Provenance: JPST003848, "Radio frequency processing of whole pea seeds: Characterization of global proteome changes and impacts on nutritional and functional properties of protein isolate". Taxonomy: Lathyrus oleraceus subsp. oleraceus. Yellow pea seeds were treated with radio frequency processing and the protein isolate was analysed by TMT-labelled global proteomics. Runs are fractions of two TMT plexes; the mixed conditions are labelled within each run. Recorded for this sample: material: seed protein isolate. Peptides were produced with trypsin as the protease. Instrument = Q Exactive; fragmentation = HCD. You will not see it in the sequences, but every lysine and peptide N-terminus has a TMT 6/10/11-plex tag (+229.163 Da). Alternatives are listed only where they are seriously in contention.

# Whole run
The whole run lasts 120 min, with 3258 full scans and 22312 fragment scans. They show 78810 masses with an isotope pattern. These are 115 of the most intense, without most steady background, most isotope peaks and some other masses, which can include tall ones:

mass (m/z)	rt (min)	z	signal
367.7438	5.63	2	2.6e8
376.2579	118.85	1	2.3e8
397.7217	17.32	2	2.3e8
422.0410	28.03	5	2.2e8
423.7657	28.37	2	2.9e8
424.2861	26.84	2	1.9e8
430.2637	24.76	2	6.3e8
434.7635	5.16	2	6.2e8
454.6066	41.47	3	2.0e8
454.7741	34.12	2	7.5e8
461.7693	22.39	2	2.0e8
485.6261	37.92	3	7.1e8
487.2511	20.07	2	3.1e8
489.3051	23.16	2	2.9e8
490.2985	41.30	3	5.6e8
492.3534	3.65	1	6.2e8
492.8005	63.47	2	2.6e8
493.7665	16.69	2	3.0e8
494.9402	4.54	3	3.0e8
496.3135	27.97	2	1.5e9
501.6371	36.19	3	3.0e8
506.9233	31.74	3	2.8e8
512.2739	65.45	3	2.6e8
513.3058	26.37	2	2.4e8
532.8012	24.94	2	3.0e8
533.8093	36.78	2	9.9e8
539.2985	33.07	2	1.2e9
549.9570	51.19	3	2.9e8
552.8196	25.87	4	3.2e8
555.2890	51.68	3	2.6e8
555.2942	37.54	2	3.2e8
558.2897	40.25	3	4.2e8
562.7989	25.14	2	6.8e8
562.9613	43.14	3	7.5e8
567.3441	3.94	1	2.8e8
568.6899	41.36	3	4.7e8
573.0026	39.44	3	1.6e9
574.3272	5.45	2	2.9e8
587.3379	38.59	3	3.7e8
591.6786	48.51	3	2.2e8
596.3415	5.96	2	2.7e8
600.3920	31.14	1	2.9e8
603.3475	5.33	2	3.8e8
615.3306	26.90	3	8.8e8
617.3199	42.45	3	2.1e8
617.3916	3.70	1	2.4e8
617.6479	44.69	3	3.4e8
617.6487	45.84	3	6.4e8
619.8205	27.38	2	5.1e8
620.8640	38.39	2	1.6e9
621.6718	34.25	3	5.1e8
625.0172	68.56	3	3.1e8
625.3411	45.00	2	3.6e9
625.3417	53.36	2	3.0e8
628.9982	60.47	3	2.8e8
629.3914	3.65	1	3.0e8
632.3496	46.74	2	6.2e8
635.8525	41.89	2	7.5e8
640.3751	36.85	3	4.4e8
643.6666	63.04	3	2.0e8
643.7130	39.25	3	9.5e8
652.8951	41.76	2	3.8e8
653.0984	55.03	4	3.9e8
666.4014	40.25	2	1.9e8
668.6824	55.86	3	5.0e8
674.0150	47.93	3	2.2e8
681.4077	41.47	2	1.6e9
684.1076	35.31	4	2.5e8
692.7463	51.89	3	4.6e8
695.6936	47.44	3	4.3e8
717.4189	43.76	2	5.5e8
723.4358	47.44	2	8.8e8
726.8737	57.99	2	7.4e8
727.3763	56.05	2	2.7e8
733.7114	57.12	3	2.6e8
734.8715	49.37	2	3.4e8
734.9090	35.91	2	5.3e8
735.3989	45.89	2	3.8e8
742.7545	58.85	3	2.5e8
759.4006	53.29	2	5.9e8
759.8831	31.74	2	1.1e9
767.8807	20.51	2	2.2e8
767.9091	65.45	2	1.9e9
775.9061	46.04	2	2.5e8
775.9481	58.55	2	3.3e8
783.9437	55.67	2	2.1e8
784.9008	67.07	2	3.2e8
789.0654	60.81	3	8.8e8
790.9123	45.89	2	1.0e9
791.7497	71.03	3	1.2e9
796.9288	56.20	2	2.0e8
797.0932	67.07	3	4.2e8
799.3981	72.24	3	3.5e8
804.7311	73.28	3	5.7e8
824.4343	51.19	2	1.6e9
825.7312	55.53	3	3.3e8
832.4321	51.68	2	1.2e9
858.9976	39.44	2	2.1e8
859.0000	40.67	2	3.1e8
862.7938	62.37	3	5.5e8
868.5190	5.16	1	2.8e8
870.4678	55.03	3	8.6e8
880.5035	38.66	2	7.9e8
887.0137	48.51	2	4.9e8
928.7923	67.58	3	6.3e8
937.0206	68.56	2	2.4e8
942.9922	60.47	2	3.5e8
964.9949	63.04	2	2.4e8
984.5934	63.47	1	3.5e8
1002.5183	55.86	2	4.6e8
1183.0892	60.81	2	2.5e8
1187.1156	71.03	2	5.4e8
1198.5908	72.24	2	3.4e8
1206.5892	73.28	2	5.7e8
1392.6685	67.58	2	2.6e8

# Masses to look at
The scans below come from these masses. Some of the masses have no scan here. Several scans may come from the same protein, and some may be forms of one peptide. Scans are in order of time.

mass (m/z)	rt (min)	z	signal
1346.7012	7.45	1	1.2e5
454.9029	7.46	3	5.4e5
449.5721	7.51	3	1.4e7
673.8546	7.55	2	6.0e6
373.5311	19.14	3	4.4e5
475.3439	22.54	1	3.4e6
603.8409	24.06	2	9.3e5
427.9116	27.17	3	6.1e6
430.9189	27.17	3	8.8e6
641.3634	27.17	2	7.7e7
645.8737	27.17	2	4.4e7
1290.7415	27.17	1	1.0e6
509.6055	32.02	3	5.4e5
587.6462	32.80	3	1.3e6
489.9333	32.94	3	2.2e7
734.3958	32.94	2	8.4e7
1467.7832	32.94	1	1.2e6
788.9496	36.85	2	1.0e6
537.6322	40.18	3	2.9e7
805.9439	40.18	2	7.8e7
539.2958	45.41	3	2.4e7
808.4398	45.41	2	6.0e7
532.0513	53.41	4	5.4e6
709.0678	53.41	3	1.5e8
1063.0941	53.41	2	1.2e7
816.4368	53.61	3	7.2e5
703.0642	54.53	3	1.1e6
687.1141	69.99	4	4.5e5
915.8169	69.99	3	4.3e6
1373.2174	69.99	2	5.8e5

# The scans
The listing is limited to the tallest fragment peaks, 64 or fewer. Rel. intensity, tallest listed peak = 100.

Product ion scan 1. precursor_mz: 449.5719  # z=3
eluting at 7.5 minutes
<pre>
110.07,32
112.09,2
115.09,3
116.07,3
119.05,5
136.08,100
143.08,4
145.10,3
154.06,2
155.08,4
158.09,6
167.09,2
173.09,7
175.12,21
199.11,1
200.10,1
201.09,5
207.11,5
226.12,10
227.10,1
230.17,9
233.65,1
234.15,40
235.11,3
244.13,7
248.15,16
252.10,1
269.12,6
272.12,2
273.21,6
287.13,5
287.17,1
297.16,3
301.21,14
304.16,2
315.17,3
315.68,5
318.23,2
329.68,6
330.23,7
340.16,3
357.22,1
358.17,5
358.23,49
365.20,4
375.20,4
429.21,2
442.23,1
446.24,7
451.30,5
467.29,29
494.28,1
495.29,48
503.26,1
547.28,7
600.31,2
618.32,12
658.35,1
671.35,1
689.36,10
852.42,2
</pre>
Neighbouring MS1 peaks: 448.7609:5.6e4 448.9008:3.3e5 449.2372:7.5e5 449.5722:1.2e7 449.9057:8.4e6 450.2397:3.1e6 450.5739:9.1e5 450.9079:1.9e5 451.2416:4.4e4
Suggested sequence: AGHYAATAAER, probability 0.99
What each peak is: 175.12 [y1+], 304.16 [y2+], 375.20 [y3+], 446.24 [y4+], 547.28 [y5+], 618.32 [y6+], 689.36 [y7+], 852.42 [y8+], 301.21 [b1+], 358.23 [b2+], 495.29 [b3+], 248.15 [b3++], 658.35 [b4+], 329.68 [b4++], 365.20 [b5++], 158.09 [y1-NH3+], 287.13 [y2-NH3+], 358.17 [y3-NH3+], 429.21 [y4-NH3+], 600.31 [y6-H2O+], 671.35 [y7-H2O+], 442.23 [b7-H2O++], 273.21 [a1+], 330.23 [a2+], 467.29 [a3+], 115.09 [internal-AA-CO], 143.08 [internal-AA], 145.10 [internal-AT-CO], 155.08 [internal-AT-H2O], 173.09 [internal-AT], 201.09 [internal-AE], 207.11 [internal-YA-CO], 226.12 [internal-AAT-H2O], 235.11 [internal-YA], 244.13 [internal-AAT], 272.12 [internal-AAE], 315.17 [internal-AATA], 110.07 [imm H], 112.09 [imm R-NH3], 136.08 [imm Y], 230.17 [intact tag]

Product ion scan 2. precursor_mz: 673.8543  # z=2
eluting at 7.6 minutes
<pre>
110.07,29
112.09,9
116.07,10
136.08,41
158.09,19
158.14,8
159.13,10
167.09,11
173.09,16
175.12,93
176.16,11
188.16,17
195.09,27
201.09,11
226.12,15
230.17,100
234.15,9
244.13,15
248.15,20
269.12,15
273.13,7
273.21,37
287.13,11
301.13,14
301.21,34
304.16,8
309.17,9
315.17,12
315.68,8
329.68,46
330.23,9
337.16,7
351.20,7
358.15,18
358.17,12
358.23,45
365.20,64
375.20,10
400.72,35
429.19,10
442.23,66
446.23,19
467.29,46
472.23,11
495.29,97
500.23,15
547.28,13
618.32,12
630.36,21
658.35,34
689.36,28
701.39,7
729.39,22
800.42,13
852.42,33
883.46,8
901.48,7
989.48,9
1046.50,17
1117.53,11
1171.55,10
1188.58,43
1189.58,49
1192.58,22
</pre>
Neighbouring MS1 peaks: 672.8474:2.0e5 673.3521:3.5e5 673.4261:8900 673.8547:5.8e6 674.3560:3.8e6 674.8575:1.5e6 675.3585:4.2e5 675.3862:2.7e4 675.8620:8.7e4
Same neutral mass as scan 1, at another charge and at about the same time. Shared peaks include scan 1's y1+, y2+, y3+, y4+, y5+, y6+, y7+ and y8+.
Suggested sequence: AGHYAATAAER, probability 0.99
What each peak is: 175.12 [y1+], 304.16 [y2+], 375.20 [y3+], 446.23 [y4+], 547.28 [y5+], 618.32 [y6+], 689.36 [y7+], 852.42 [y8+], 989.48 [y9+], 1046.50 [y10+], 301.21 [b1+], 358.23 [b2+], 495.29 [b3+], 658.35 [b4+], 729.39 [b5+], 365.20 [b5++], 800.42 [b6+], 400.72 [b6++], 901.48 [b7+], 158.09 [y1-NH3+], 287.13 [y2-NH3+], 358.17 [y3-NH3+], 883.46 [b7-H2O+], 442.23 [b7-H2O++], 273.21 [a1+], 330.23 [a2+], 467.29 [a3+], 630.36 [a4+], 701.39 [a5+], 167.09 [internal-GH-CO], 173.09 [internal-AT], 195.09 [internal-GH], 201.09 [internal-AE], 226.12 [internal-AAT-H2O], 244.13 [internal-AAT], 273.13 [internal-HY-CO], 301.13 [internal-HY], 315.17 [internal-AATA], 358.15 [internal-GHY], 429.19 [internal-GHYA], 110.07 [imm H], 112.09 [imm R-NH3], 136.08 [imm Y], 230.17 [intact tag]

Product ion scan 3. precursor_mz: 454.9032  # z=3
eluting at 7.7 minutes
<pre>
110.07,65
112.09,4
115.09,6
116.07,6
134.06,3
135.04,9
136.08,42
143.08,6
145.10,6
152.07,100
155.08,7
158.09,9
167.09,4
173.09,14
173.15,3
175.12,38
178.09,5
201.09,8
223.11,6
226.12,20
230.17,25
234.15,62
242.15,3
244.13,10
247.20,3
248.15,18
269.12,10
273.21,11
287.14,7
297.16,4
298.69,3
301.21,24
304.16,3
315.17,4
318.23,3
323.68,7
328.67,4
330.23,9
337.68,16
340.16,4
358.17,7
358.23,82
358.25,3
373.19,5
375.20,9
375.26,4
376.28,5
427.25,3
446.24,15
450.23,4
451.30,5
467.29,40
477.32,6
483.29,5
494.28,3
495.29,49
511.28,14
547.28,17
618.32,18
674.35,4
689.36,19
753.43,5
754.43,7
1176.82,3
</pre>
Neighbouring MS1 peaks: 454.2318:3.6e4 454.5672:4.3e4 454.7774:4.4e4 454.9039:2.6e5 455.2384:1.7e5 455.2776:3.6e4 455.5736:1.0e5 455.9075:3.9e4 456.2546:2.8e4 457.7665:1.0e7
Suggested sequence: AGH[+15.9949]YAATAAER, probability 0.40 / another sequence or form, probability 0.60
What each peak is: 175.12 [y1+], 304.16 [y2+], 375.20 [y3+], 446.24 [y4+], 547.28 [y5+], 618.32 [y6+], 689.36 [y7+], 301.21 [b1+], 358.23 [b2+], 511.28 [b3+], 674.35 [b4+], 337.68 [b4++], 373.19 [b5++], 158.09 [y1-NH3+], 287.14 [y2-NH3+], 358.17 [y3-NH3+], 328.67 [b4-H2O++], 450.23 [b7-H2O++], 273.21 [a1+], 330.23 [a2+], 483.29 [a3+], 115.09 [internal-AA-CO], 143.08 [internal-AA], 145.10 [internal-AT-CO], 155.08 [internal-AT-H2O], 173.09 [internal-AT], 201.09 [internal-AE], 226.12 [internal-AAT-H2O], 244.13 [internal-AAT], 315.17 [internal-AATA], 110.07 [imm H], 112.09 [imm R-NH3], 136.08 [imm Y], 230.17 [intact tag]

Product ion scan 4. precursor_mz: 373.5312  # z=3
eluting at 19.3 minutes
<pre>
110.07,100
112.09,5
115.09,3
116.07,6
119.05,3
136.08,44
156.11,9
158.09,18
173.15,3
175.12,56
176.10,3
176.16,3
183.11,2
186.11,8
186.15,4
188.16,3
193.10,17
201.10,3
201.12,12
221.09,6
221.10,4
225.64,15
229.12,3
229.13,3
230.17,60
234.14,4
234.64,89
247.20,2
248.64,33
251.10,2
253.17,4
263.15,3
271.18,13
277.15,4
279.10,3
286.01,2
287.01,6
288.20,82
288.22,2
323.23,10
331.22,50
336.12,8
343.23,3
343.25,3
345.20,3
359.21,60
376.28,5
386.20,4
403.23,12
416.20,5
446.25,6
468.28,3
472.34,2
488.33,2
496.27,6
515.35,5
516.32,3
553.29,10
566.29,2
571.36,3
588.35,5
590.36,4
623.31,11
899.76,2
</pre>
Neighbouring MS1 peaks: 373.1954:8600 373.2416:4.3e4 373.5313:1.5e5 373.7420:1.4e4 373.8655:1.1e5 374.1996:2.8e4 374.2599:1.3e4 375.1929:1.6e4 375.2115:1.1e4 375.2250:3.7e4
Suggested sequence: EHGYDLR, probability 0.99
What each peak is: 175.12 [y1+], 288.20 [y2+], 403.23 [y3+], 566.29 [y4+], 623.31 [y5+], 359.21 [b1+], 496.27 [b2+], 248.64 [b2++], 553.29 [b3+], 277.15 [b3++], 416.20 [b5++], 158.09 [y1-NH3+], 271.18 [y2-NH3+], 386.20 [y3-NH3+], 331.22 [a1+], 468.28 [a2+], 193.10 [internal-GY-CO], 201.12 [internal-DL-CO], 221.09 [internal-GY], 229.12 [internal-DL], 251.10 [internal-YD-CO], 279.10 [internal-YD], 336.12 [internal-GYD], 110.07 [imm H], 112.09 [imm R-NH3], 136.08 [imm Y], 230.17 [intact tag]

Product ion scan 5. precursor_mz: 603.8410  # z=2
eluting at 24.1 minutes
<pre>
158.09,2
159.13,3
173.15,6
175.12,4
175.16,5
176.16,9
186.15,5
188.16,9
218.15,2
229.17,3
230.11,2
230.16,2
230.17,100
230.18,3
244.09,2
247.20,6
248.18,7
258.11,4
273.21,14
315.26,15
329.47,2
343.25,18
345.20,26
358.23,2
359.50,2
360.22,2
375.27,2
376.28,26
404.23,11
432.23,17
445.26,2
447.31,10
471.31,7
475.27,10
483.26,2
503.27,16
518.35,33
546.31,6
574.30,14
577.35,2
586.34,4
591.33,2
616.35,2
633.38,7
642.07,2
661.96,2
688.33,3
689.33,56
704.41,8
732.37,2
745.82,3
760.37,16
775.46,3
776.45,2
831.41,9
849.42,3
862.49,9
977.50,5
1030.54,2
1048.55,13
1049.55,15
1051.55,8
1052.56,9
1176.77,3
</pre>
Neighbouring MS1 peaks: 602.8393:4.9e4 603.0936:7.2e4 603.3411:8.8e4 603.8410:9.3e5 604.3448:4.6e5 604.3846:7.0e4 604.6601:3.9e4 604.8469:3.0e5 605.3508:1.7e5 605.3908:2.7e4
Suggested sequence: DSAADAAK, probability 0.99
What each peak is: 376.28 [y1+], 447.31 [y2+], 518.35 [y3+], 633.38 [y4+], 704.41 [y5+], 775.46 [y6+], 862.49 [y7+], 345.20 [b1+], 432.23 [b2+], 503.27 [b3+], 574.30 [b4+], 689.33 [b5+], 760.37 [b6+], 831.41 [b7+], 616.35 [y4-NH3+], 404.23 [a2+], 475.27 [a3+], 546.31 [a4+], 732.37 [a6+], 230.11 [internal-SAA], 258.11 [internal-AAD], 230.17 [intact tag]

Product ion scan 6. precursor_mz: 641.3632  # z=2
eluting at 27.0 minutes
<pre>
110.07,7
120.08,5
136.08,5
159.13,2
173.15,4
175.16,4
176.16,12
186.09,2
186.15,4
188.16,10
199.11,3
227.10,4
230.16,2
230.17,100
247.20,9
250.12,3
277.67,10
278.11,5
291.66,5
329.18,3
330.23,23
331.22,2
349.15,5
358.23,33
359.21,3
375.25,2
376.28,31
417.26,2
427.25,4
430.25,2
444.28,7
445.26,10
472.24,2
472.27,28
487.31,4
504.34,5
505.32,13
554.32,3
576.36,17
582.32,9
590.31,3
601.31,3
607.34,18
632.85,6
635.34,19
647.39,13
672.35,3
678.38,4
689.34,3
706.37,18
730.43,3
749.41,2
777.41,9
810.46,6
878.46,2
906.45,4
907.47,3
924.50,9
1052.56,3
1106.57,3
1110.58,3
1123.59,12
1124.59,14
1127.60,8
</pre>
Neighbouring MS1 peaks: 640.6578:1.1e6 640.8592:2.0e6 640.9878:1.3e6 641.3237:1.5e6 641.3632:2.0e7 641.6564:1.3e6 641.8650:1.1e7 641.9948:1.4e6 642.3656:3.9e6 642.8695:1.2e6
Suggested sequence: QNYAAEK, probability 0.99
What each peak is: 376.28 [y1+], 505.32 [y2+], 576.36 [y3+], 647.39 [y4+], 810.46 [y5+], 924.50 [y6+], 358.23 [b1+], 472.27 [b2+], 635.34 [b3+], 706.37 [b4+], 777.41 [b5+], 906.45 [b6+], 487.31 [y2-H2O+], 907.47 [y6-NH3+], 689.34 [b4-NH3+], 330.23 [a1+], 444.28 [a2+], 607.34 [a3+], 678.38 [a4+], 749.41 [a5+], 878.46 [a6+], 632.85 [precursor-NH3++], 250.12 [internal-NY-CO], 278.11 [internal-NY], 349.15 [internal-NYA], 136.08 [imm Y], 230.17 [intact tag]

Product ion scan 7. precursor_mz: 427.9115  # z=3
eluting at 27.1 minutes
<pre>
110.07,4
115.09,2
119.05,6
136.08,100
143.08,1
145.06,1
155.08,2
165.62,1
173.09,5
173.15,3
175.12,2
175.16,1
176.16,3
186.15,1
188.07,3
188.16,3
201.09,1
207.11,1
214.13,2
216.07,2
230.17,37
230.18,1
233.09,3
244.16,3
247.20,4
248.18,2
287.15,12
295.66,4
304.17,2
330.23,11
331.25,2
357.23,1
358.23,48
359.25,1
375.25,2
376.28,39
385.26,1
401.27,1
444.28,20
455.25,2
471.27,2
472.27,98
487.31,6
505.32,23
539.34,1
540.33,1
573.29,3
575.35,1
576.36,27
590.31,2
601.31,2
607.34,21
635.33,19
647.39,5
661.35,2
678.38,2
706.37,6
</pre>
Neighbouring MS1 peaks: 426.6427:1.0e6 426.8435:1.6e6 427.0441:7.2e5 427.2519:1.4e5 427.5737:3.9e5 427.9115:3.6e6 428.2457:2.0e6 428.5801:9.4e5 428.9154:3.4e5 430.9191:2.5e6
Same neutral mass as scan 6, in a different charge state and at about the same time. Shared peaks include scan 6's b1+, b2+, b3+, b4+, y1+, y2+, y3+ and y4+.
Suggested sequence: QNYAAEK, probability 0.99
What each peak is: 376.28 [y1+], 505.32 [y2+], 576.36 [y3+], 647.39 [y4+], 358.23 [b1+], 472.27 [b2+], 635.33 [b3+], 706.37 [b4+], 359.25 [y1-NH3+], 487.31 [y2-H2O+], 244.16 [y2-H2O++], 455.25 [b2-NH3+], 330.23 [a1+], 444.28 [a2+], 607.34 [a3+], 678.38 [a4+], 115.09 [internal-AA-CO], 143.08 [internal-AA], 173.09 [internal-AE-CO], 201.09 [internal-AE], 136.08 [imm Y], 230.17 [intact tag]

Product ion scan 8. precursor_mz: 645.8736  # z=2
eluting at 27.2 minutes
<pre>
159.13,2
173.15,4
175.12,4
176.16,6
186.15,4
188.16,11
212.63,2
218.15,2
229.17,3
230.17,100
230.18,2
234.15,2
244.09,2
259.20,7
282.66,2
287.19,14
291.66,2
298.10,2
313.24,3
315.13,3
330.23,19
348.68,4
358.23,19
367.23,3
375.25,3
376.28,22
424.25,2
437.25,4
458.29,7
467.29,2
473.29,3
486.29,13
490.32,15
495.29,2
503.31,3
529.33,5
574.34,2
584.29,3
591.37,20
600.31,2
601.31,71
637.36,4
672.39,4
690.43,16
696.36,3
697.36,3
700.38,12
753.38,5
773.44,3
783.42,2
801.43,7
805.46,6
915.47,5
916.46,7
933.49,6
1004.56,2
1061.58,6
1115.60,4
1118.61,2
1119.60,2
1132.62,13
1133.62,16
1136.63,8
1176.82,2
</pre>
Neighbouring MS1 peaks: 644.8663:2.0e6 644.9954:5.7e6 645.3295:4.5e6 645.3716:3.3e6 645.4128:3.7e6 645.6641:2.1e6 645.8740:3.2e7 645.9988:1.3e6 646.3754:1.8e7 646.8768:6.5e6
Suggested sequence: GAQDVTNK, probability 0.99
What each peak is: 376.28 [y1+], 490.32 [y2+], 591.37 [y3+], 690.43 [y4+], 805.46 [y5+], 1004.56 [y7+], 287.19 [b1+], 358.23 [b2+], 486.29 [b3+], 601.31 [b4+], 700.38 [b5+], 801.43 [b6+], 915.47 [b7+], 473.29 [y2-NH3+], 574.34 [y3-NH3+], 584.29 [b4-NH3+], 783.42 [b6-H2O+], 259.20 [a1+], 330.23 [a2+], 458.29 [a3+], 672.39 [a5+], 773.44 [a6+], 637.36 [precursor-NH3++], 244.09 [internal-QD], 315.13 [internal-AQD], 230.17 [intact tag]
Likely interfering peptide: HGASGGGIGNTTQEYVR, 3+, precursor 644.99. Ions: 175.12 [y1+], 424.25 [b2+], 437.25 [y3+], 495.29 [b3+], 696.36 [b6+], 753.38 [b7+]

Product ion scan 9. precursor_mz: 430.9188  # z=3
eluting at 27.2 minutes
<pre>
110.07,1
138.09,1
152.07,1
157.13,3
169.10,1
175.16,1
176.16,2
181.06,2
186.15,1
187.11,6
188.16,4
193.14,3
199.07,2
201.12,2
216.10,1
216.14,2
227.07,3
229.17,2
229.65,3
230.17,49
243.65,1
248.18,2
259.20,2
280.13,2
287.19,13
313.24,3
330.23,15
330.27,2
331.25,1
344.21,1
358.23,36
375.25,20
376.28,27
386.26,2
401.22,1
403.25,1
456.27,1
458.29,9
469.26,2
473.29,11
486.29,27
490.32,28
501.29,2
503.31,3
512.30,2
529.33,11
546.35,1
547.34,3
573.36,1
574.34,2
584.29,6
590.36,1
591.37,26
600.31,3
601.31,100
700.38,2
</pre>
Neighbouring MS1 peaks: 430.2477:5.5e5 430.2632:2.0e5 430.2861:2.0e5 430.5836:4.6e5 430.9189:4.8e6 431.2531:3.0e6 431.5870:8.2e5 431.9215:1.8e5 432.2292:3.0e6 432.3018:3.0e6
Same neutral mass as scan 8, in a different charge state and at about the same time. Recurring here: scan 8's b1+, b2+, b3+, b4+, b5+, y1+, y2+ and y3+.
Suggested sequence: GAQDVTNK, probability 0.99
What each peak is: 376.28 [y1+], 490.32 [y2+], 591.37 [y3+], 287.19 [b1+], 358.23 [b2+], 486.29 [b3+], 601.31 [b4+], 700.38 [b5+], 473.29 [y2-NH3+], 573.36 [y3-H2O+], 574.34 [y3-NH3+], 469.26 [b3-NH3+], 584.29 [b4-NH3+], 259.20 [a1+], 330.23 [a2+], 458.29 [a3+], 201.12 [internal-VT], 216.10 [internal-TN], 230.17 [intact tag]

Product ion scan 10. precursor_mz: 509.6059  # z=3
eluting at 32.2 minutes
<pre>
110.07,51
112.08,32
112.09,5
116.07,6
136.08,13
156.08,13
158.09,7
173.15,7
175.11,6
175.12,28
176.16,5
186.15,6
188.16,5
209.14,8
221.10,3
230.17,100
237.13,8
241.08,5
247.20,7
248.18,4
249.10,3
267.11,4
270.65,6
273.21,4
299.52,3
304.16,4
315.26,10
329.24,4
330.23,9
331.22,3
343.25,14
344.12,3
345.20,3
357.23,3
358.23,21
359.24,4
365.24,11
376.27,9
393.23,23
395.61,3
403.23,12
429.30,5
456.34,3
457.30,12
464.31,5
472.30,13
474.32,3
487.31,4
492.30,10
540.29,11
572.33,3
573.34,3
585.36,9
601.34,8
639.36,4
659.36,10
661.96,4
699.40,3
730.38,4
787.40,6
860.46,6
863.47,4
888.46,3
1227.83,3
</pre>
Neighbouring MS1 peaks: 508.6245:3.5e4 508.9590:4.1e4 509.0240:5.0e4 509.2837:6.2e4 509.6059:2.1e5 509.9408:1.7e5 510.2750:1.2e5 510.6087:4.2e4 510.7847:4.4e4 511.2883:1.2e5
Suggested sequence: LEEEGTVHVER, probability 0.99
What each peak is: 175.12 [y1+], 304.16 [y2+], 403.23 [y3+], 540.29 [y4+], 270.65 [y4++], 639.36 [y5+], 343.25 [b1+], 472.30 [b2+], 601.34 [b3+], 730.38 [b4+], 787.40 [b5+], 888.46 [b6+], 158.09 [y1-NH3+], 315.26 [a1+], 573.34 [a3+], 860.46 [a6+], 110.07 [imm H], 112.09 [imm R-NH3], 230.17 [intact tag]

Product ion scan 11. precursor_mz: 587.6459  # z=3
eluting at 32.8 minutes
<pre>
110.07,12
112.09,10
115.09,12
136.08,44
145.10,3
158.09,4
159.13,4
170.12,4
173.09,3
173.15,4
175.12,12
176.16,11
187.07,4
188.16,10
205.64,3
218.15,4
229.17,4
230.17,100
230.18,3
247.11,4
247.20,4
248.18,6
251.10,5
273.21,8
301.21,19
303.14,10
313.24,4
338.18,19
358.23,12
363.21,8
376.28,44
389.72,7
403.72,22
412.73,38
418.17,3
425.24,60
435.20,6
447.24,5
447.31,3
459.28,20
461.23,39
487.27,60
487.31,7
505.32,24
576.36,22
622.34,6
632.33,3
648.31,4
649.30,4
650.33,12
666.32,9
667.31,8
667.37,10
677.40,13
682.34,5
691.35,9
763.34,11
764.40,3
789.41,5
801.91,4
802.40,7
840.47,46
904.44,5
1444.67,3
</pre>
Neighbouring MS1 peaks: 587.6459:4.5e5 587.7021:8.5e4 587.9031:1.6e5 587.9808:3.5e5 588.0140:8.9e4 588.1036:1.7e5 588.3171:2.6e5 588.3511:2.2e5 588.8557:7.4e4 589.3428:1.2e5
Suggested sequence: AGEYRDYTAEK, probability 0.99
What each peak is: 376.28 [y1+], 505.32 [y2+], 576.36 [y3+], 677.40 [y4+], 840.47 [y5+], 301.21 [b1+], 358.23 [b2+], 487.27 [b3+], 650.33 [b4+], 403.72 [b5++], 461.23 [b6++], 487.31 [y2-H2O+], 632.33 [b4-H2O+], 789.41 [b5-NH3+], 904.44 [b6-NH3+], 273.21 [a1+], 459.28 [a3+], 622.34 [a4+], 145.10 [internal-TA-CO], 173.09 [internal-TA], 187.07 [internal-GE], 435.20 [internal-YRD], 112.09 [imm R-NH3], 136.08 [imm Y], 230.17 [intact tag]

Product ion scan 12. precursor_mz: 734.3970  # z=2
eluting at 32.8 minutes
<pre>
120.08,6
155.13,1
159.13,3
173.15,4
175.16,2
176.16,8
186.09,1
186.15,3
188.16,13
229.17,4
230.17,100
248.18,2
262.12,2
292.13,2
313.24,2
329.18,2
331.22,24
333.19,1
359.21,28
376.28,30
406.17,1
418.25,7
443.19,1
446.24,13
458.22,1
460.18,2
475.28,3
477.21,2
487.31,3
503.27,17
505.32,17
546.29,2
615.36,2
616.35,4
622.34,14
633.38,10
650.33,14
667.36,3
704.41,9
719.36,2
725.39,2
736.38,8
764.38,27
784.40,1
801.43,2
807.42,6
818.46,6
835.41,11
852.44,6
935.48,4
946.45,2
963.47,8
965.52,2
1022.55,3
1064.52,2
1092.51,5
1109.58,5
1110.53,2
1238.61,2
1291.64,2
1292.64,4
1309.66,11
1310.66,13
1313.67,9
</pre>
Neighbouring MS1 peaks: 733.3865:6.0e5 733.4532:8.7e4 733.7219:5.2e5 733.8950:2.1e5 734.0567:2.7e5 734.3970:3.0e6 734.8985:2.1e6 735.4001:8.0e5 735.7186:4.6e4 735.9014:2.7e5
Suggested sequence: ESGFNAQEK, probability 0.99
What each peak is: 376.28 [y1+], 505.32 [y2+], 633.38 [y3+], 704.41 [y4+], 818.46 [y5+], 965.52 [y6+], 1022.55 [y7+], 1109.58 [y8+], 359.21 [b1+], 446.24 [b2+], 503.27 [b3+], 650.33 [b4+], 764.38 [b5+], 835.41 [b6+], 963.47 [b7+], 1092.51 [b8+], 487.31 [y2-H2O+], 615.36 [y3-H2O+], 616.35 [y3-NH3+], 801.43 [y5-NH3+], 546.29 [y8-H2O++], 946.45 [b7-NH3+], 331.22 [a1+], 418.25 [a2+], 475.28 [a3+], 622.34 [a4+], 736.38 [a5+], 807.42 [a6+], 935.48 [a7+], 1064.52 [a8+], 725.39 [precursor-H2O++], 186.09 [internal-NA], 262.12 [internal-FN], 292.13 [internal-SGF], 406.17 [internal-SGFN], 443.19 [internal-NAQE], 120.08 [imm F], 230.17 [intact tag]

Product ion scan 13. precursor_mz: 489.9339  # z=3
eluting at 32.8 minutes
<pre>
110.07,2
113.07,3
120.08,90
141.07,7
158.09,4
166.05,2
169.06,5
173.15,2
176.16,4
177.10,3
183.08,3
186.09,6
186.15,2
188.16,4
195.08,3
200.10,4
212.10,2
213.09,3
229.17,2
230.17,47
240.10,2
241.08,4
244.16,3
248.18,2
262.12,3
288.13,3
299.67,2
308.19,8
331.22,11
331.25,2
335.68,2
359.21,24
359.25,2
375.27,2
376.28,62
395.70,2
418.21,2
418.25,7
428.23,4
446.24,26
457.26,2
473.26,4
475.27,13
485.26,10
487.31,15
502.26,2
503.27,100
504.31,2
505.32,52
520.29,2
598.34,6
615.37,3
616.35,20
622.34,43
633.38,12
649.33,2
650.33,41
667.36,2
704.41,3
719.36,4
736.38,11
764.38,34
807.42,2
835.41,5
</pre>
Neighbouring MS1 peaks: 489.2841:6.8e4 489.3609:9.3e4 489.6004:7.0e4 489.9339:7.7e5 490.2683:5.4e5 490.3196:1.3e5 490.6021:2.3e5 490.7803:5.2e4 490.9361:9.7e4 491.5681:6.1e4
The same neutral mass as scan 12, at another charge and at about the same time. The peaks in common include scan 12's b3+, b4+, b5+, b6+, y1+, y2+, y3+ and y4+.
Suggested sequence: ESGFNAQEK, probability 0.99
What each peak is: 376.28 [y1+], 505.32 [y2+], 633.38 [y3+], 704.41 [y4+], 359.21 [b1+], 446.24 [b2+], 503.27 [b3+], 650.33 [b4+], 764.38 [b5+], 835.41 [b6+], 359.25 [y1-NH3+], 487.31 [y2-H2O+], 244.16 [y2-H2O++], 615.37 [y3-H2O+], 616.35 [y3-NH3+], 308.19 [y3-H2O++], 428.23 [b2-H2O+], 485.26 [b3-H2O+], 331.22 [a1+], 418.25 [a2+], 475.27 [a3+], 622.34 [a4+], 736.38 [a5+], 807.42 [a6+], 158.09 [internal-NA-CO], 186.09 [internal-NA], 200.10 [internal-AQ], 262.12 [internal-FN], 120.08 [imm F], 230.17 [intact tag]

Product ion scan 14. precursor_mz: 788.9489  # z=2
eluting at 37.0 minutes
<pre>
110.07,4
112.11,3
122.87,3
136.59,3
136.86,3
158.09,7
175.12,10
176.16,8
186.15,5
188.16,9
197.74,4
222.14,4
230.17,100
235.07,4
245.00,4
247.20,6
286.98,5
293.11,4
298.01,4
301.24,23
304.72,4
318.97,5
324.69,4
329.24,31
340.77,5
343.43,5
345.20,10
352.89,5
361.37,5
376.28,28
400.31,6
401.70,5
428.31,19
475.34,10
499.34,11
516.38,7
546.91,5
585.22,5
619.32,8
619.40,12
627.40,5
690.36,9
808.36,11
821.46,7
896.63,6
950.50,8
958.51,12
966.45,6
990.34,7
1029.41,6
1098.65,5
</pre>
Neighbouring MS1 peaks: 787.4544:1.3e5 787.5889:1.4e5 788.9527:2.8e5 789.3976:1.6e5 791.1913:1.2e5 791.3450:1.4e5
Suggested sequence: VVAQESDGSVK, probability 0.99
What each peak is: 376.28 [y1+], 475.34 [y2+], 619.40 [y4+], 821.46 [y6+], 950.50 [y7+], 329.24 [b1+], 428.31 [b2+], 499.34 [b3+], 627.40 [b4+], 958.51 [b7+], 301.24 [a1+], 400.31 [a2+], 230.17 [intact tag]

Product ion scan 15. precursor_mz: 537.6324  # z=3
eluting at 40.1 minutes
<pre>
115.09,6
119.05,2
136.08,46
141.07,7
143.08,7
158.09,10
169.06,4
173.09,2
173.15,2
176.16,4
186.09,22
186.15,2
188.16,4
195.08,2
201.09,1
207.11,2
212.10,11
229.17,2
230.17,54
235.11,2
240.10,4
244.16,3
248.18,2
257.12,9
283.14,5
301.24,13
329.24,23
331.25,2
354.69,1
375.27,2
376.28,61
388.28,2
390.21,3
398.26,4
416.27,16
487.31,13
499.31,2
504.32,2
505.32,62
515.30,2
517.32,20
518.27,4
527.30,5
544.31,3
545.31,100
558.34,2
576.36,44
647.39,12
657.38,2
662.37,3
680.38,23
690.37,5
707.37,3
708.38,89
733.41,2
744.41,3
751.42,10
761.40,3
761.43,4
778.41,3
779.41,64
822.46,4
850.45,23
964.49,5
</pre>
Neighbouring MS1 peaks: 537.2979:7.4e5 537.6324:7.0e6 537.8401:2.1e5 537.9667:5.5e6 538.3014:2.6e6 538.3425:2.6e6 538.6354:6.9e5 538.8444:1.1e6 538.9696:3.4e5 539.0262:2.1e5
Suggested sequence: VSEYAANAAEK, probability 0.99
What each peak is: 376.28 [y1+], 505.32 [y2+], 576.36 [y3+], 647.39 [y4+], 761.43 [y5+], 329.24 [b1+], 416.27 [b2+], 545.31 [b3+], 708.38 [b4+], 779.41 [b5+], 850.45 [b6+], 964.49 [b7+], 487.31 [y2-H2O+], 244.16 [y2-H2O++], 558.34 [y3-H2O+], 744.41 [y5-NH3+], 398.26 [b2-H2O+], 527.30 [b3-H2O+], 690.37 [b4-H2O+], 761.40 [b5-H2O+], 301.24 [a1+], 388.28 [a2+], 517.32 [a3+], 680.38 [a4+], 751.42 [a5+], 822.46 [a6+], 115.09 [internal-AA-CO], 143.08 [internal-AA], 158.09 [internal-AN-CO], 173.09 [internal-AE-CO], 186.09 [internal-AN], 201.09 [internal-AE], 207.11 [internal-YA-CO], 235.11 [internal-YA], 257.12 [internal-AAN], 136.08 [imm Y], 230.17 [intact tag]

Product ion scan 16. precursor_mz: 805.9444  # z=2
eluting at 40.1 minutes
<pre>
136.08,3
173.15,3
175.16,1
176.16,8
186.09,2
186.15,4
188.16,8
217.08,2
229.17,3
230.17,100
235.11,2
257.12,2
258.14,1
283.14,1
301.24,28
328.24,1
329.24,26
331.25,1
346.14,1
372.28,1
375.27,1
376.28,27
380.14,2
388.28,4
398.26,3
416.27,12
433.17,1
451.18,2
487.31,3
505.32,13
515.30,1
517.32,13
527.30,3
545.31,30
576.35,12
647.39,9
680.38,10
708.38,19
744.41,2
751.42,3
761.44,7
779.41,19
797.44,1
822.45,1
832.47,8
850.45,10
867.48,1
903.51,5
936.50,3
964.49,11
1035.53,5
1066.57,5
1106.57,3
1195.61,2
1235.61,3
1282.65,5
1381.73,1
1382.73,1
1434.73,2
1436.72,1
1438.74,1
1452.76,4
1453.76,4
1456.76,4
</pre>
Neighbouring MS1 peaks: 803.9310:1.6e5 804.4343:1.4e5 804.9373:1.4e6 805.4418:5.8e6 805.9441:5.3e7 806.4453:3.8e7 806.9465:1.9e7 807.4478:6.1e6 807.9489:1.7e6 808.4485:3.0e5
Same neutral mass as scan 15, in a different charge state and at about the same time. Recurring here: that scan's b5+, b6+, b7+, y1+, y2+, y3+, y4+ and y5+.
Suggested sequence: VSEYAANAAEK, probability 0.99
What each peak is: 376.28 [y1+], 505.32 [y2+], 576.35 [y3+], 647.39 [y4+], 761.44 [y5+], 832.47 [y6+], 903.51 [y7+], 1066.57 [y8+], 1195.61 [y9+], 1282.65 [y10+], 329.24 [b1+], 416.27 [b2+], 545.31 [b3+], 708.38 [b4+], 779.41 [b5+], 850.45 [b6+], 964.49 [b7+], 1035.53 [b8+], 1106.57 [b9+], 1235.61 [b10+], 487.31 [y2-H2O+], 744.41 [y5-NH3+], 398.26 [b2-H2O+], 527.30 [b3-H2O+], 301.24 [a1+], 388.28 [a2+], 517.32 [a3+], 680.38 [a4+], 751.42 [a5+], 822.45 [a6+], 936.50 [a7+], 797.44 [precursor-NH3++], 186.09 [internal-AN], 217.08 [internal-SE], 235.11 [internal-YA], 257.12 [internal-AAN], 380.14 [internal-SEY], 451.18 [internal-SEYA], 136.08 [imm Y], 230.17 [intact tag]

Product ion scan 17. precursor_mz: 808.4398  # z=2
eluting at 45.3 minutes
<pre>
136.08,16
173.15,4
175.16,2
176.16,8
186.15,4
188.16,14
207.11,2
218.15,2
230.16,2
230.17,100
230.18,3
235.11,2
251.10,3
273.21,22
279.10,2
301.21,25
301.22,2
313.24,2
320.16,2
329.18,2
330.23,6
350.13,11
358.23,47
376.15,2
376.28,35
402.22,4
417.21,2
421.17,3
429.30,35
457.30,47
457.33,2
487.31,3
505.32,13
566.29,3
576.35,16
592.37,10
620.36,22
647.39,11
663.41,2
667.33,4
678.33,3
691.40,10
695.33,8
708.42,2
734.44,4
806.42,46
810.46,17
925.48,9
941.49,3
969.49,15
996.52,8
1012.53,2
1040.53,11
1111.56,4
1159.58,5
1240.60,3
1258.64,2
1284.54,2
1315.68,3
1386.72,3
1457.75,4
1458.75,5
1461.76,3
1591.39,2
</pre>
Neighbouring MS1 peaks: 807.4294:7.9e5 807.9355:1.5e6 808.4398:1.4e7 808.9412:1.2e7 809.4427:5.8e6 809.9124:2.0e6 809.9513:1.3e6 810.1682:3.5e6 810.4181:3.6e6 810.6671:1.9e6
Suggested sequence: AGVYADYAAEK, probability 0.99
What each peak is: 376.28 [y1+], 505.32 [y2+], 576.35 [y3+], 647.39 [y4+], 810.46 [y5+], 925.48 [y6+], 996.52 [y7+], 1159.58 [y8+], 1258.64 [y9+], 1315.68 [y10+], 301.21 [b1+], 358.23 [b2+], 457.30 [b3+], 620.36 [b4+], 691.40 [b5+], 806.42 [b6+], 969.49 [b7+], 1040.53 [b8+], 1111.56 [b9+], 1240.60 [b10+], 487.31 [y2-H2O+], 273.21 [a1+], 330.23 [a2+], 429.30 [a3+], 592.37 [a4+], 941.49 [a7+], 1012.53 [a8+], 207.11 [internal-YA-CO], 235.11 [internal-YA], 251.10 [internal-DY-CO], 279.10 [internal-DY], 320.16 [internal-GVY], 350.13 [internal-YAD], 421.17 [internal-ADYA], 136.08 [imm Y], 230.17 [intact tag]

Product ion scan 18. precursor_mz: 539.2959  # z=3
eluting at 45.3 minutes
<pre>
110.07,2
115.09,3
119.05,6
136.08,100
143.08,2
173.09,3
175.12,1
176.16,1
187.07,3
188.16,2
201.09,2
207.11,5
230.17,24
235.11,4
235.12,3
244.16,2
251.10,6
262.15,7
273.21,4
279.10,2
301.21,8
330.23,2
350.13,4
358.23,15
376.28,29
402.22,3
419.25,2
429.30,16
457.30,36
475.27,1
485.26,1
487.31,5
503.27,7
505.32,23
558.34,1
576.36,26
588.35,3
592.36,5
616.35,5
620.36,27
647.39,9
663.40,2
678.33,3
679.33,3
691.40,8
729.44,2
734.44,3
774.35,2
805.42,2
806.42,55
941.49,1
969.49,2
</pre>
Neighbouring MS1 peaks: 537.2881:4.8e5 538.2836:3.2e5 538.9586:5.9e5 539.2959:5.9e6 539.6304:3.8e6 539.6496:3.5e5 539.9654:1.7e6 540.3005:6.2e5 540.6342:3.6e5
The same neutral mass as scan 17, at another charge and at about the same time. Shared peaks include that scan's b4+, b5+, b6+, b7+, y1+, y2+, y3+ and y4+.
Suggested sequence: AGVYADYAAEK, probability 0.99
What each peak is: 376.28 [y1+], 505.32 [y2+], 576.36 [y3+], 647.39 [y4+], 301.21 [b1+], 358.23 [b2+], 457.30 [b3+], 620.36 [b4+], 691.40 [b5+], 806.42 [b6+], 969.49 [b7+], 487.31 [y2-H2O+], 244.16 [y2-H2O++], 558.34 [y3-H2O+], 273.21 [a1+], 330.23 [a2+], 429.30 [a3+], 592.36 [a4+], 663.40 [a5+], 941.49 [a7+], 115.09 [internal-AA-CO], 143.08 [internal-AA], 173.09 [internal-AE-CO], 187.07 [internal-AD], 201.09 [internal-AE], 207.11 [internal-YA-CO], 235.11 [internal-YA], 251.10 [internal-DY-CO], 279.10 [internal-DY], 350.13 [internal-YAD], 136.08 [imm Y], 230.17 [intact tag]

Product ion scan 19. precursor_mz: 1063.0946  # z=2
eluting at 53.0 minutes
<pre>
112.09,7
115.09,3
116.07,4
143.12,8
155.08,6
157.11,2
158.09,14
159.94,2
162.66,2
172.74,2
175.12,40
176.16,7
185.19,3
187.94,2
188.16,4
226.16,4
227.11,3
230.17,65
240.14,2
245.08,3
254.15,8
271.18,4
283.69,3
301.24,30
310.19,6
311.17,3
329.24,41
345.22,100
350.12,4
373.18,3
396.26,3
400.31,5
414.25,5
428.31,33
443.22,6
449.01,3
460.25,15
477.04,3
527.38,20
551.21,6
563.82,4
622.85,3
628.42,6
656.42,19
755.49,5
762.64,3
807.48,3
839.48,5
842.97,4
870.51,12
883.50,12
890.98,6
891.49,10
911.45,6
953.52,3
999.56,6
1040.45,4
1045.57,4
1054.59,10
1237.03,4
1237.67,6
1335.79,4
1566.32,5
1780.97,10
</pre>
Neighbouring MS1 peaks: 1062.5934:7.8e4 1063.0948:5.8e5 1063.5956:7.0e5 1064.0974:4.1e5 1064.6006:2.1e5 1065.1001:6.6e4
Suggested sequence: VVVEVDESRPGVVADGLR, probability 0.99
What each peak is: 175.12 [y1+], 345.22 [y3+], 460.25 [y4+], 883.50 [y9+], 563.82 [y11++], 329.24 [b1+], 428.31 [b2+], 527.38 [b3+], 656.42 [b4+], 755.49 [b5+], 870.51 [b6+], 999.56 [b7+], 1780.97 [b15+], 890.98 [b15++], 157.11 [y1-H2O+], 158.09 [y1-NH3+], 271.18 [y2-NH3+], 443.22 [y4-NH3+], 1237.67 [y12-H2O+], 301.24 [a1+], 400.31 [a2+], 628.42 [a4+], 155.08 [internal-PG], 245.08 [internal-DE], 254.15 [internal-PGV], 373.18 [internal-ESR], 112.09 [imm R-NH3], 230.17 [intact tag], 891.49 [b15++ M+1]

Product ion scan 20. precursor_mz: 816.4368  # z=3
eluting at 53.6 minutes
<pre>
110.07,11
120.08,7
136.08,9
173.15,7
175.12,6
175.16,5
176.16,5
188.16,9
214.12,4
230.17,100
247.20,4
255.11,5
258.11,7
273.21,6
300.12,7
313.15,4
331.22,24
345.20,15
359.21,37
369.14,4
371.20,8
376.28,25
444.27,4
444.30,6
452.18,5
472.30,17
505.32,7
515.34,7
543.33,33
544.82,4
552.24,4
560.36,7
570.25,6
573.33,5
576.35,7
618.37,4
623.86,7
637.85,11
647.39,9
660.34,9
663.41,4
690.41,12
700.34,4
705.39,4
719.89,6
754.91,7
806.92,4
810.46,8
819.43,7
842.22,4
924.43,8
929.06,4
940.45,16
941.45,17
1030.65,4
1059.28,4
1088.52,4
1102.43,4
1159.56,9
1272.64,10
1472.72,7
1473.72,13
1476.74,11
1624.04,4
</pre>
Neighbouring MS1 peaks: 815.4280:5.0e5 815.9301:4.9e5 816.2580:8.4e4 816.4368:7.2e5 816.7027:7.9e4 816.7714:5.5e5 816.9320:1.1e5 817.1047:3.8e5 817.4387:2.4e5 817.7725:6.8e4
Suggested sequence: DVTN[+0.9840]KAGEYAEYAAEK, probability 0.98
What each peak is: 376.28 [y1+], 505.32 [y2+], 576.35 [y3+], 647.39 [y4+], 810.46 [y5+], 345.20 [b1+], 444.27 [b2+], 660.34 [b4+], 544.82 [b6++], 573.33 [b7++], 637.85 [b8++], 754.91 [b10++], 819.43 [b11++], 136.08 [imm Y], 230.17 [intact tag]

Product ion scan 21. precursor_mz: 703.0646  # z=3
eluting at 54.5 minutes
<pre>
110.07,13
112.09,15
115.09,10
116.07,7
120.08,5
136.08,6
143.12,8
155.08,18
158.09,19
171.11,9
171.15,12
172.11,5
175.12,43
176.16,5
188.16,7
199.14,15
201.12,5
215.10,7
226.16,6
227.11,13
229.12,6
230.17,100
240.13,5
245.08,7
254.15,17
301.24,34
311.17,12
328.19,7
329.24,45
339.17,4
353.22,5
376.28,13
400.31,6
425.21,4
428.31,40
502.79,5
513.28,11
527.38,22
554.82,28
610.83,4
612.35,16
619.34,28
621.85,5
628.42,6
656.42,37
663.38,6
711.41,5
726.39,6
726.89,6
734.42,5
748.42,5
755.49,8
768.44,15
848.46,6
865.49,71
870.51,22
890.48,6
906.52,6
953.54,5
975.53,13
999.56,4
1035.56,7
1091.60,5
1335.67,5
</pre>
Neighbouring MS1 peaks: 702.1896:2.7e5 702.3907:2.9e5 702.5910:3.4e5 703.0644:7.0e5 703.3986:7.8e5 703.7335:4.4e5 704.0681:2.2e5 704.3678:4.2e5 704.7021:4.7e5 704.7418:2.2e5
Against scan 19, the neutral mass is about 18.00 Da lighter. Shared peaks include scan 19's b1+, b2+, b3+, b4+, b5+, b6+, b7+ and y1+. Shifted by that mass, divided by the ion's charge: that scan's y9+ to 865.49, y11++ to 554.82.
Suggested sequence: VVVEVDESRPGVVAD[-18.0106]GLR, probability 0.85 / another sequence or form, probability 0.15
What each peak is: 175.12 [y1+], 513.28 [y5+], 612.35 [y6+], 711.41 [y7+], 768.44 [y8+], 865.49 [y9+], 554.82 [y11++], 619.34 [y12++], 726.39 [y14++], 329.24 [b1+], 428.31 [b2+], 527.38 [b3+], 656.42 [b4+], 755.49 [b5+], 870.51 [b6+], 999.56 [b7+], 621.85 [b9++], 748.42 [b12++], 158.09 [y1-NH3+], 425.21 [y4-NH3+], 848.46 [y9-NH3+], 502.79 [y10-NH3++], 1091.60 [y11-NH3+], 610.83 [y12-NH3++], 1335.67 [y13-NH3+], 301.24 [a1+], 400.31 [a2+], 628.42 [a4+], 143.12 [internal-VA-CO], 155.08 [internal-PG], 171.11 [internal-VA], 171.15 [internal-VV-CO], 199.14 [internal-VV], 201.12 [internal-VE-CO], 215.10 [internal-VD], 229.12 [internal-VE], 245.08 [internal-DE], 254.15 [internal-PGV], 328.19 [internal-VVE], 339.17 [internal-AD[-18.0106]GL], 353.22 [internal-PGVV], 112.09 [imm R-NH3], 230.17 [intact tag], 726.89 [y14++ M+1]

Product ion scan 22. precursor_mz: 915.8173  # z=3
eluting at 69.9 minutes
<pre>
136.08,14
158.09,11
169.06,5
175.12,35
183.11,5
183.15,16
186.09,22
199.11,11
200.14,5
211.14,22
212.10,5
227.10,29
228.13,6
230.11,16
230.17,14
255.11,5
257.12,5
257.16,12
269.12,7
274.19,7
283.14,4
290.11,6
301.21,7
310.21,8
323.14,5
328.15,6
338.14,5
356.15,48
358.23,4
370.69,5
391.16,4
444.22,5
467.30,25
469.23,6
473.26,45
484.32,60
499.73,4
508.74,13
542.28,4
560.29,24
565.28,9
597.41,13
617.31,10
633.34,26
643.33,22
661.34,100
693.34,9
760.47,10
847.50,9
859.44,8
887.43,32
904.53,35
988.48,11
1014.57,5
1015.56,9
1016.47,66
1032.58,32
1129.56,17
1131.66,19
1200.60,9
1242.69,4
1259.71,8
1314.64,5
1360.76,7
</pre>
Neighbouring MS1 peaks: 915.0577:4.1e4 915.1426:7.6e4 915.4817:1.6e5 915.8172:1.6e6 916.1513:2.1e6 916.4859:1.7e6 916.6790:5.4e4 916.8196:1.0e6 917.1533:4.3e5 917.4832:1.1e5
Suggested sequence: AGDSTPEELANATQVQGSYLPIVR, probability 0.99
What each peak is: 175.12 [y1+], 274.19 [y2+], 484.32 [y4+], 597.41 [y5+], 760.47 [y6+], 847.50 [y7+], 904.53 [y8+], 1032.58 [y9+], 1131.66 [y10+], 1259.71 [y11+], 1360.76 [y12+], 301.21 [b1+], 358.23 [b2+], 473.26 [b3+], 560.29 [b4+], 661.34 [b5+], 887.43 [b7+], 1016.47 [b8+], 1129.56 [b9+], 1200.60 [b10+], 1314.64 [b11+], 158.09 [y1-NH3+], 257.16 [y2-NH3+], 467.30 [y4-NH3+], 1014.57 [y9-H2O+], 1015.56 [y9-NH3+], 1242.69 [y11-NH3+], 542.28 [b4-H2O+], 643.33 [b5-H2O+], 633.34 [a5+], 859.44 [a7+], 988.48 [a8+], 183.15 [internal-LP-CO], 186.09 [internal-AN], 199.11 [internal-TP], 200.14 [internal-QV-CO], 211.14 [internal-LP], 212.10 [internal-TQ-H2O], 227.10 [internal-PE], 228.13 [internal-QV], 230.11 [internal-TQ], 257.12 [internal-ANA], 310.21 [internal-PIV], 328.15 [internal-TPE], 338.14 [internal-PEE-H2O], 356.15 [internal-PEE], 469.23 [internal-PEEL], 136.08 [imm Y], 230.17 [intact tag]

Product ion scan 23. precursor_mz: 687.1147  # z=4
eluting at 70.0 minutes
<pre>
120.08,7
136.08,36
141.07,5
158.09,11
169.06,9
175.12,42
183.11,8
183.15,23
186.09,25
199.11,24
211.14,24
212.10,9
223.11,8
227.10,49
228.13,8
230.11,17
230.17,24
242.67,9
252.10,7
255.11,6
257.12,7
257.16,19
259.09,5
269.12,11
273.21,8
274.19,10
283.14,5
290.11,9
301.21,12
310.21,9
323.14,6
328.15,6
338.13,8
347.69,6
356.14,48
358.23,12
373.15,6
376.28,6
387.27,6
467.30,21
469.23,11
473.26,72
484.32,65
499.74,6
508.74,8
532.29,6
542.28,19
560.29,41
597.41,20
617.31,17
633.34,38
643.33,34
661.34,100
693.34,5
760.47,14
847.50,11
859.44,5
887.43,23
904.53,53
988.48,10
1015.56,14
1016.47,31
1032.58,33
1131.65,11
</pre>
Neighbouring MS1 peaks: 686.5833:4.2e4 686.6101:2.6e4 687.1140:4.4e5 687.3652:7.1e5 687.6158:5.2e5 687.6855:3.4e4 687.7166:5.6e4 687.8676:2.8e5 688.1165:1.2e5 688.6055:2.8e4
The same neutral mass as scan 22, at another charge and at about the same time. Recurring here: that scan's y2+, y4+, y5+, y6+, y7+, y8+, y9+ and y10+.
Suggested sequence: AGDSTPEELANATQVQGSYLPIVR, probability 0.99
What each peak is: 175.12 [y1+], 274.19 [y2+], 387.27 [y3+], 484.32 [y4+], 242.67 [y4++], 597.41 [y5+], 760.47 [y6+], 847.50 [y7+], 904.53 [y8+], 1032.58 [y9+], 1131.65 [y10+], 301.21 [b1+], 358.23 [b2+], 473.26 [b3+], 560.29 [b4+], 661.34 [b5+], 887.43 [b7+], 1016.47 [b8+], 158.09 [y1-NH3+], 257.16 [y2-NH3+], 467.30 [y4-NH3+], 1015.56 [y9-NH3+], 542.28 [b4-H2O+], 643.33 [b5-H2O+], 273.21 [a1+], 532.29 [a4+], 633.34 [a5+], 859.44 [a7+], 988.48 [a8+], 183.15 [internal-LP-CO], 186.09 [internal-AN], 199.11 [internal-TP], 211.14 [internal-LP], 212.10 [internal-TQ-H2O], 227.10 [internal-PE], 228.13 [internal-QV], 230.11 [internal-TQ], 257.12 [internal-ANA], 259.09 [internal-EE], 310.21 [internal-PIV], 328.15 [internal-TPE], 338.13 [internal-PEE-H2O], 356.14 [internal-PEE], 469.23 [internal-PEEL], 136.08 [imm Y], 230.17 [intact tag]

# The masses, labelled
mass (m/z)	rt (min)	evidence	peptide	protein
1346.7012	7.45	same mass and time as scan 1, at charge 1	AGHYAATAAER	Late embryogenesis abundant protein ECP63-like domain-containing protein (A0A9D4XRX4)
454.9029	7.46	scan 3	AGH[+15.9949]YAATAAER (only a guess)	Late embryogenesis abundant protein ECP63-like domain-containing protein (A0A9D4XRX4), if the peptide is right
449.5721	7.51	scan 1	AGHYAATAAER	Late embryogenesis abundant protein ECP63-like domain-containing protein (A0A9D4XRX4)
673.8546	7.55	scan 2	AGHYAATAAER	Late embryogenesis abundant protein ECP63-like domain-containing protein (A0A9D4XRX4)
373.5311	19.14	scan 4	EHGYDLR	Late embryogenesis abundant protein ECP63-like domain-containing protein (A0A9D4XRX4)
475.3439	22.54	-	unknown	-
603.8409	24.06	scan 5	DSAADAAK	Late embryogenesis abundant protein ECP63-like domain-containing protein (A0A9D4XRX4)
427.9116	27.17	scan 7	QNYAAEK	Late embryogenesis abundant protein ECP63-like domain-containing protein (A0A9D4XRX4)
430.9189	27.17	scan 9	GAQDVTNK	Late embryogenesis abundant protein ECP63-like domain-containing protein (A0A9D4XRX4)
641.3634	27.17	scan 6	QNYAAEK	Late embryogenesis abundant protein ECP63-like domain-containing protein (A0A9D4XRX4)
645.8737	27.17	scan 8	GAQDVTNK	Late embryogenesis abundant protein ECP63-like domain-containing protein (A0A9D4XRX4)
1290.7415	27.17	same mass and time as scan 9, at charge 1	GAQDVTNK	Late embryogenesis abundant protein ECP63-like domain-containing protein (A0A9D4XRX4)
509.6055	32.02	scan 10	LEEEGTVHVER	Late embryogenesis abundant protein ECP63-like domain-containing protein (A0A9D4XRX4)
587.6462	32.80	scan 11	AGEYRDYTAEK	Late embryogenesis abundant protein ECP63-like domain-containing protein (A0A9D4XRX4)
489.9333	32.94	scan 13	ESGFNAQEK	Late embryogenesis abundant protein ECP63-like domain-containing protein (A0A9D4XRX4)
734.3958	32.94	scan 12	ESGFNAQEK	Late embryogenesis abundant protein ECP63-like domain-containing protein (A0A9D4XRX4)
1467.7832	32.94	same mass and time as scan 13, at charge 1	ESGFNAQEK	Late embryogenesis abundant protein ECP63-like domain-containing protein (A0A9D4XRX4)
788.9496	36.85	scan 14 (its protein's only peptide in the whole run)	VVAQESDGSVK	Fasciclin-like arabinogalactan protein 17 (A0A9D5AX43) (rests on one peptide)
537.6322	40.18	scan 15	VSEYAANAAEK	Late embryogenesis abundant protein ECP63-like domain-containing protein (A0A9D4XRX4)
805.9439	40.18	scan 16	VSEYAANAAEK	Late embryogenesis abundant protein ECP63-like domain-containing protein (A0A9D4XRX4)
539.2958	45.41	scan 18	AGVYADYAAEK	Late embryogenesis abundant protein ECP63-like domain-containing protein (A0A9D4XRX4)
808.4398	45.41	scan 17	AGVYADYAAEK	Late embryogenesis abundant protein ECP63-like domain-containing protein (A0A9D4XRX4)
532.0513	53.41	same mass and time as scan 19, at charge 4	VVVEVDESRPGVVADGLR	Late embryogenesis abundant protein ECP63-like domain-containing protein (A0A9D4XRX4)
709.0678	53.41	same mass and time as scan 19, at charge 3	VVVEVDESRPGVVADGLR	Late embryogenesis abundant protein ECP63-like domain-containing protein (A0A9D4XRX4)
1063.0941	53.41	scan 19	VVVEVDESRPGVVADGLR	Late embryogenesis abundant protein ECP63-like domain-containing protein (A0A9D4XRX4)
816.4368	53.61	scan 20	DVTN[+0.9840]KAGEYAEYAAEK	Late embryogenesis abundant protein ECP63-like domain-containing protein (A0A9D4XRX4)
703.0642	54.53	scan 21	VVVEVDESRPGVVAD[-18.0106]GLR	Late embryogenesis abundant protein ECP63-like domain-containing protein (A0A9D4XRX4)
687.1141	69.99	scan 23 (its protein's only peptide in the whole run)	AGDSTPEELANATQVQGSYLPIVR	60S ribosomal protein L13 (A0A9D4VZG3) (rests on one peptide)
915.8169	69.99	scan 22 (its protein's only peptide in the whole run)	AGDSTPEELANATQVQGSYLPIVR	60S ribosomal protein L13 (A0A9D4VZG3) (rests on one peptide)
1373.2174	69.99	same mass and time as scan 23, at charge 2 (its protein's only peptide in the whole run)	AGDSTPEELANATQVQGSYLPIVR	60S ribosomal protein L13 (A0A9D4VZG3) (rests on one peptide)

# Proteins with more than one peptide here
- Scans 1, 2, 4, 5, 6, 7, 8, 9, 10, 11, 12, 13, 15, 16, 17, 18, 19, 20 and 21: 12 peptides of Late embryogenesis abundant protein ECP63-like domain-containing protein (KIW84_031478, A0A9D4XRX4). These scans cover residues 33-39, 68-76, 125-135, 188-198, 201-219, 225-240, 251-257, 297-307, 324-331, 374-391 and 411-421 of its 426 residues. Scan 3 may belong here too.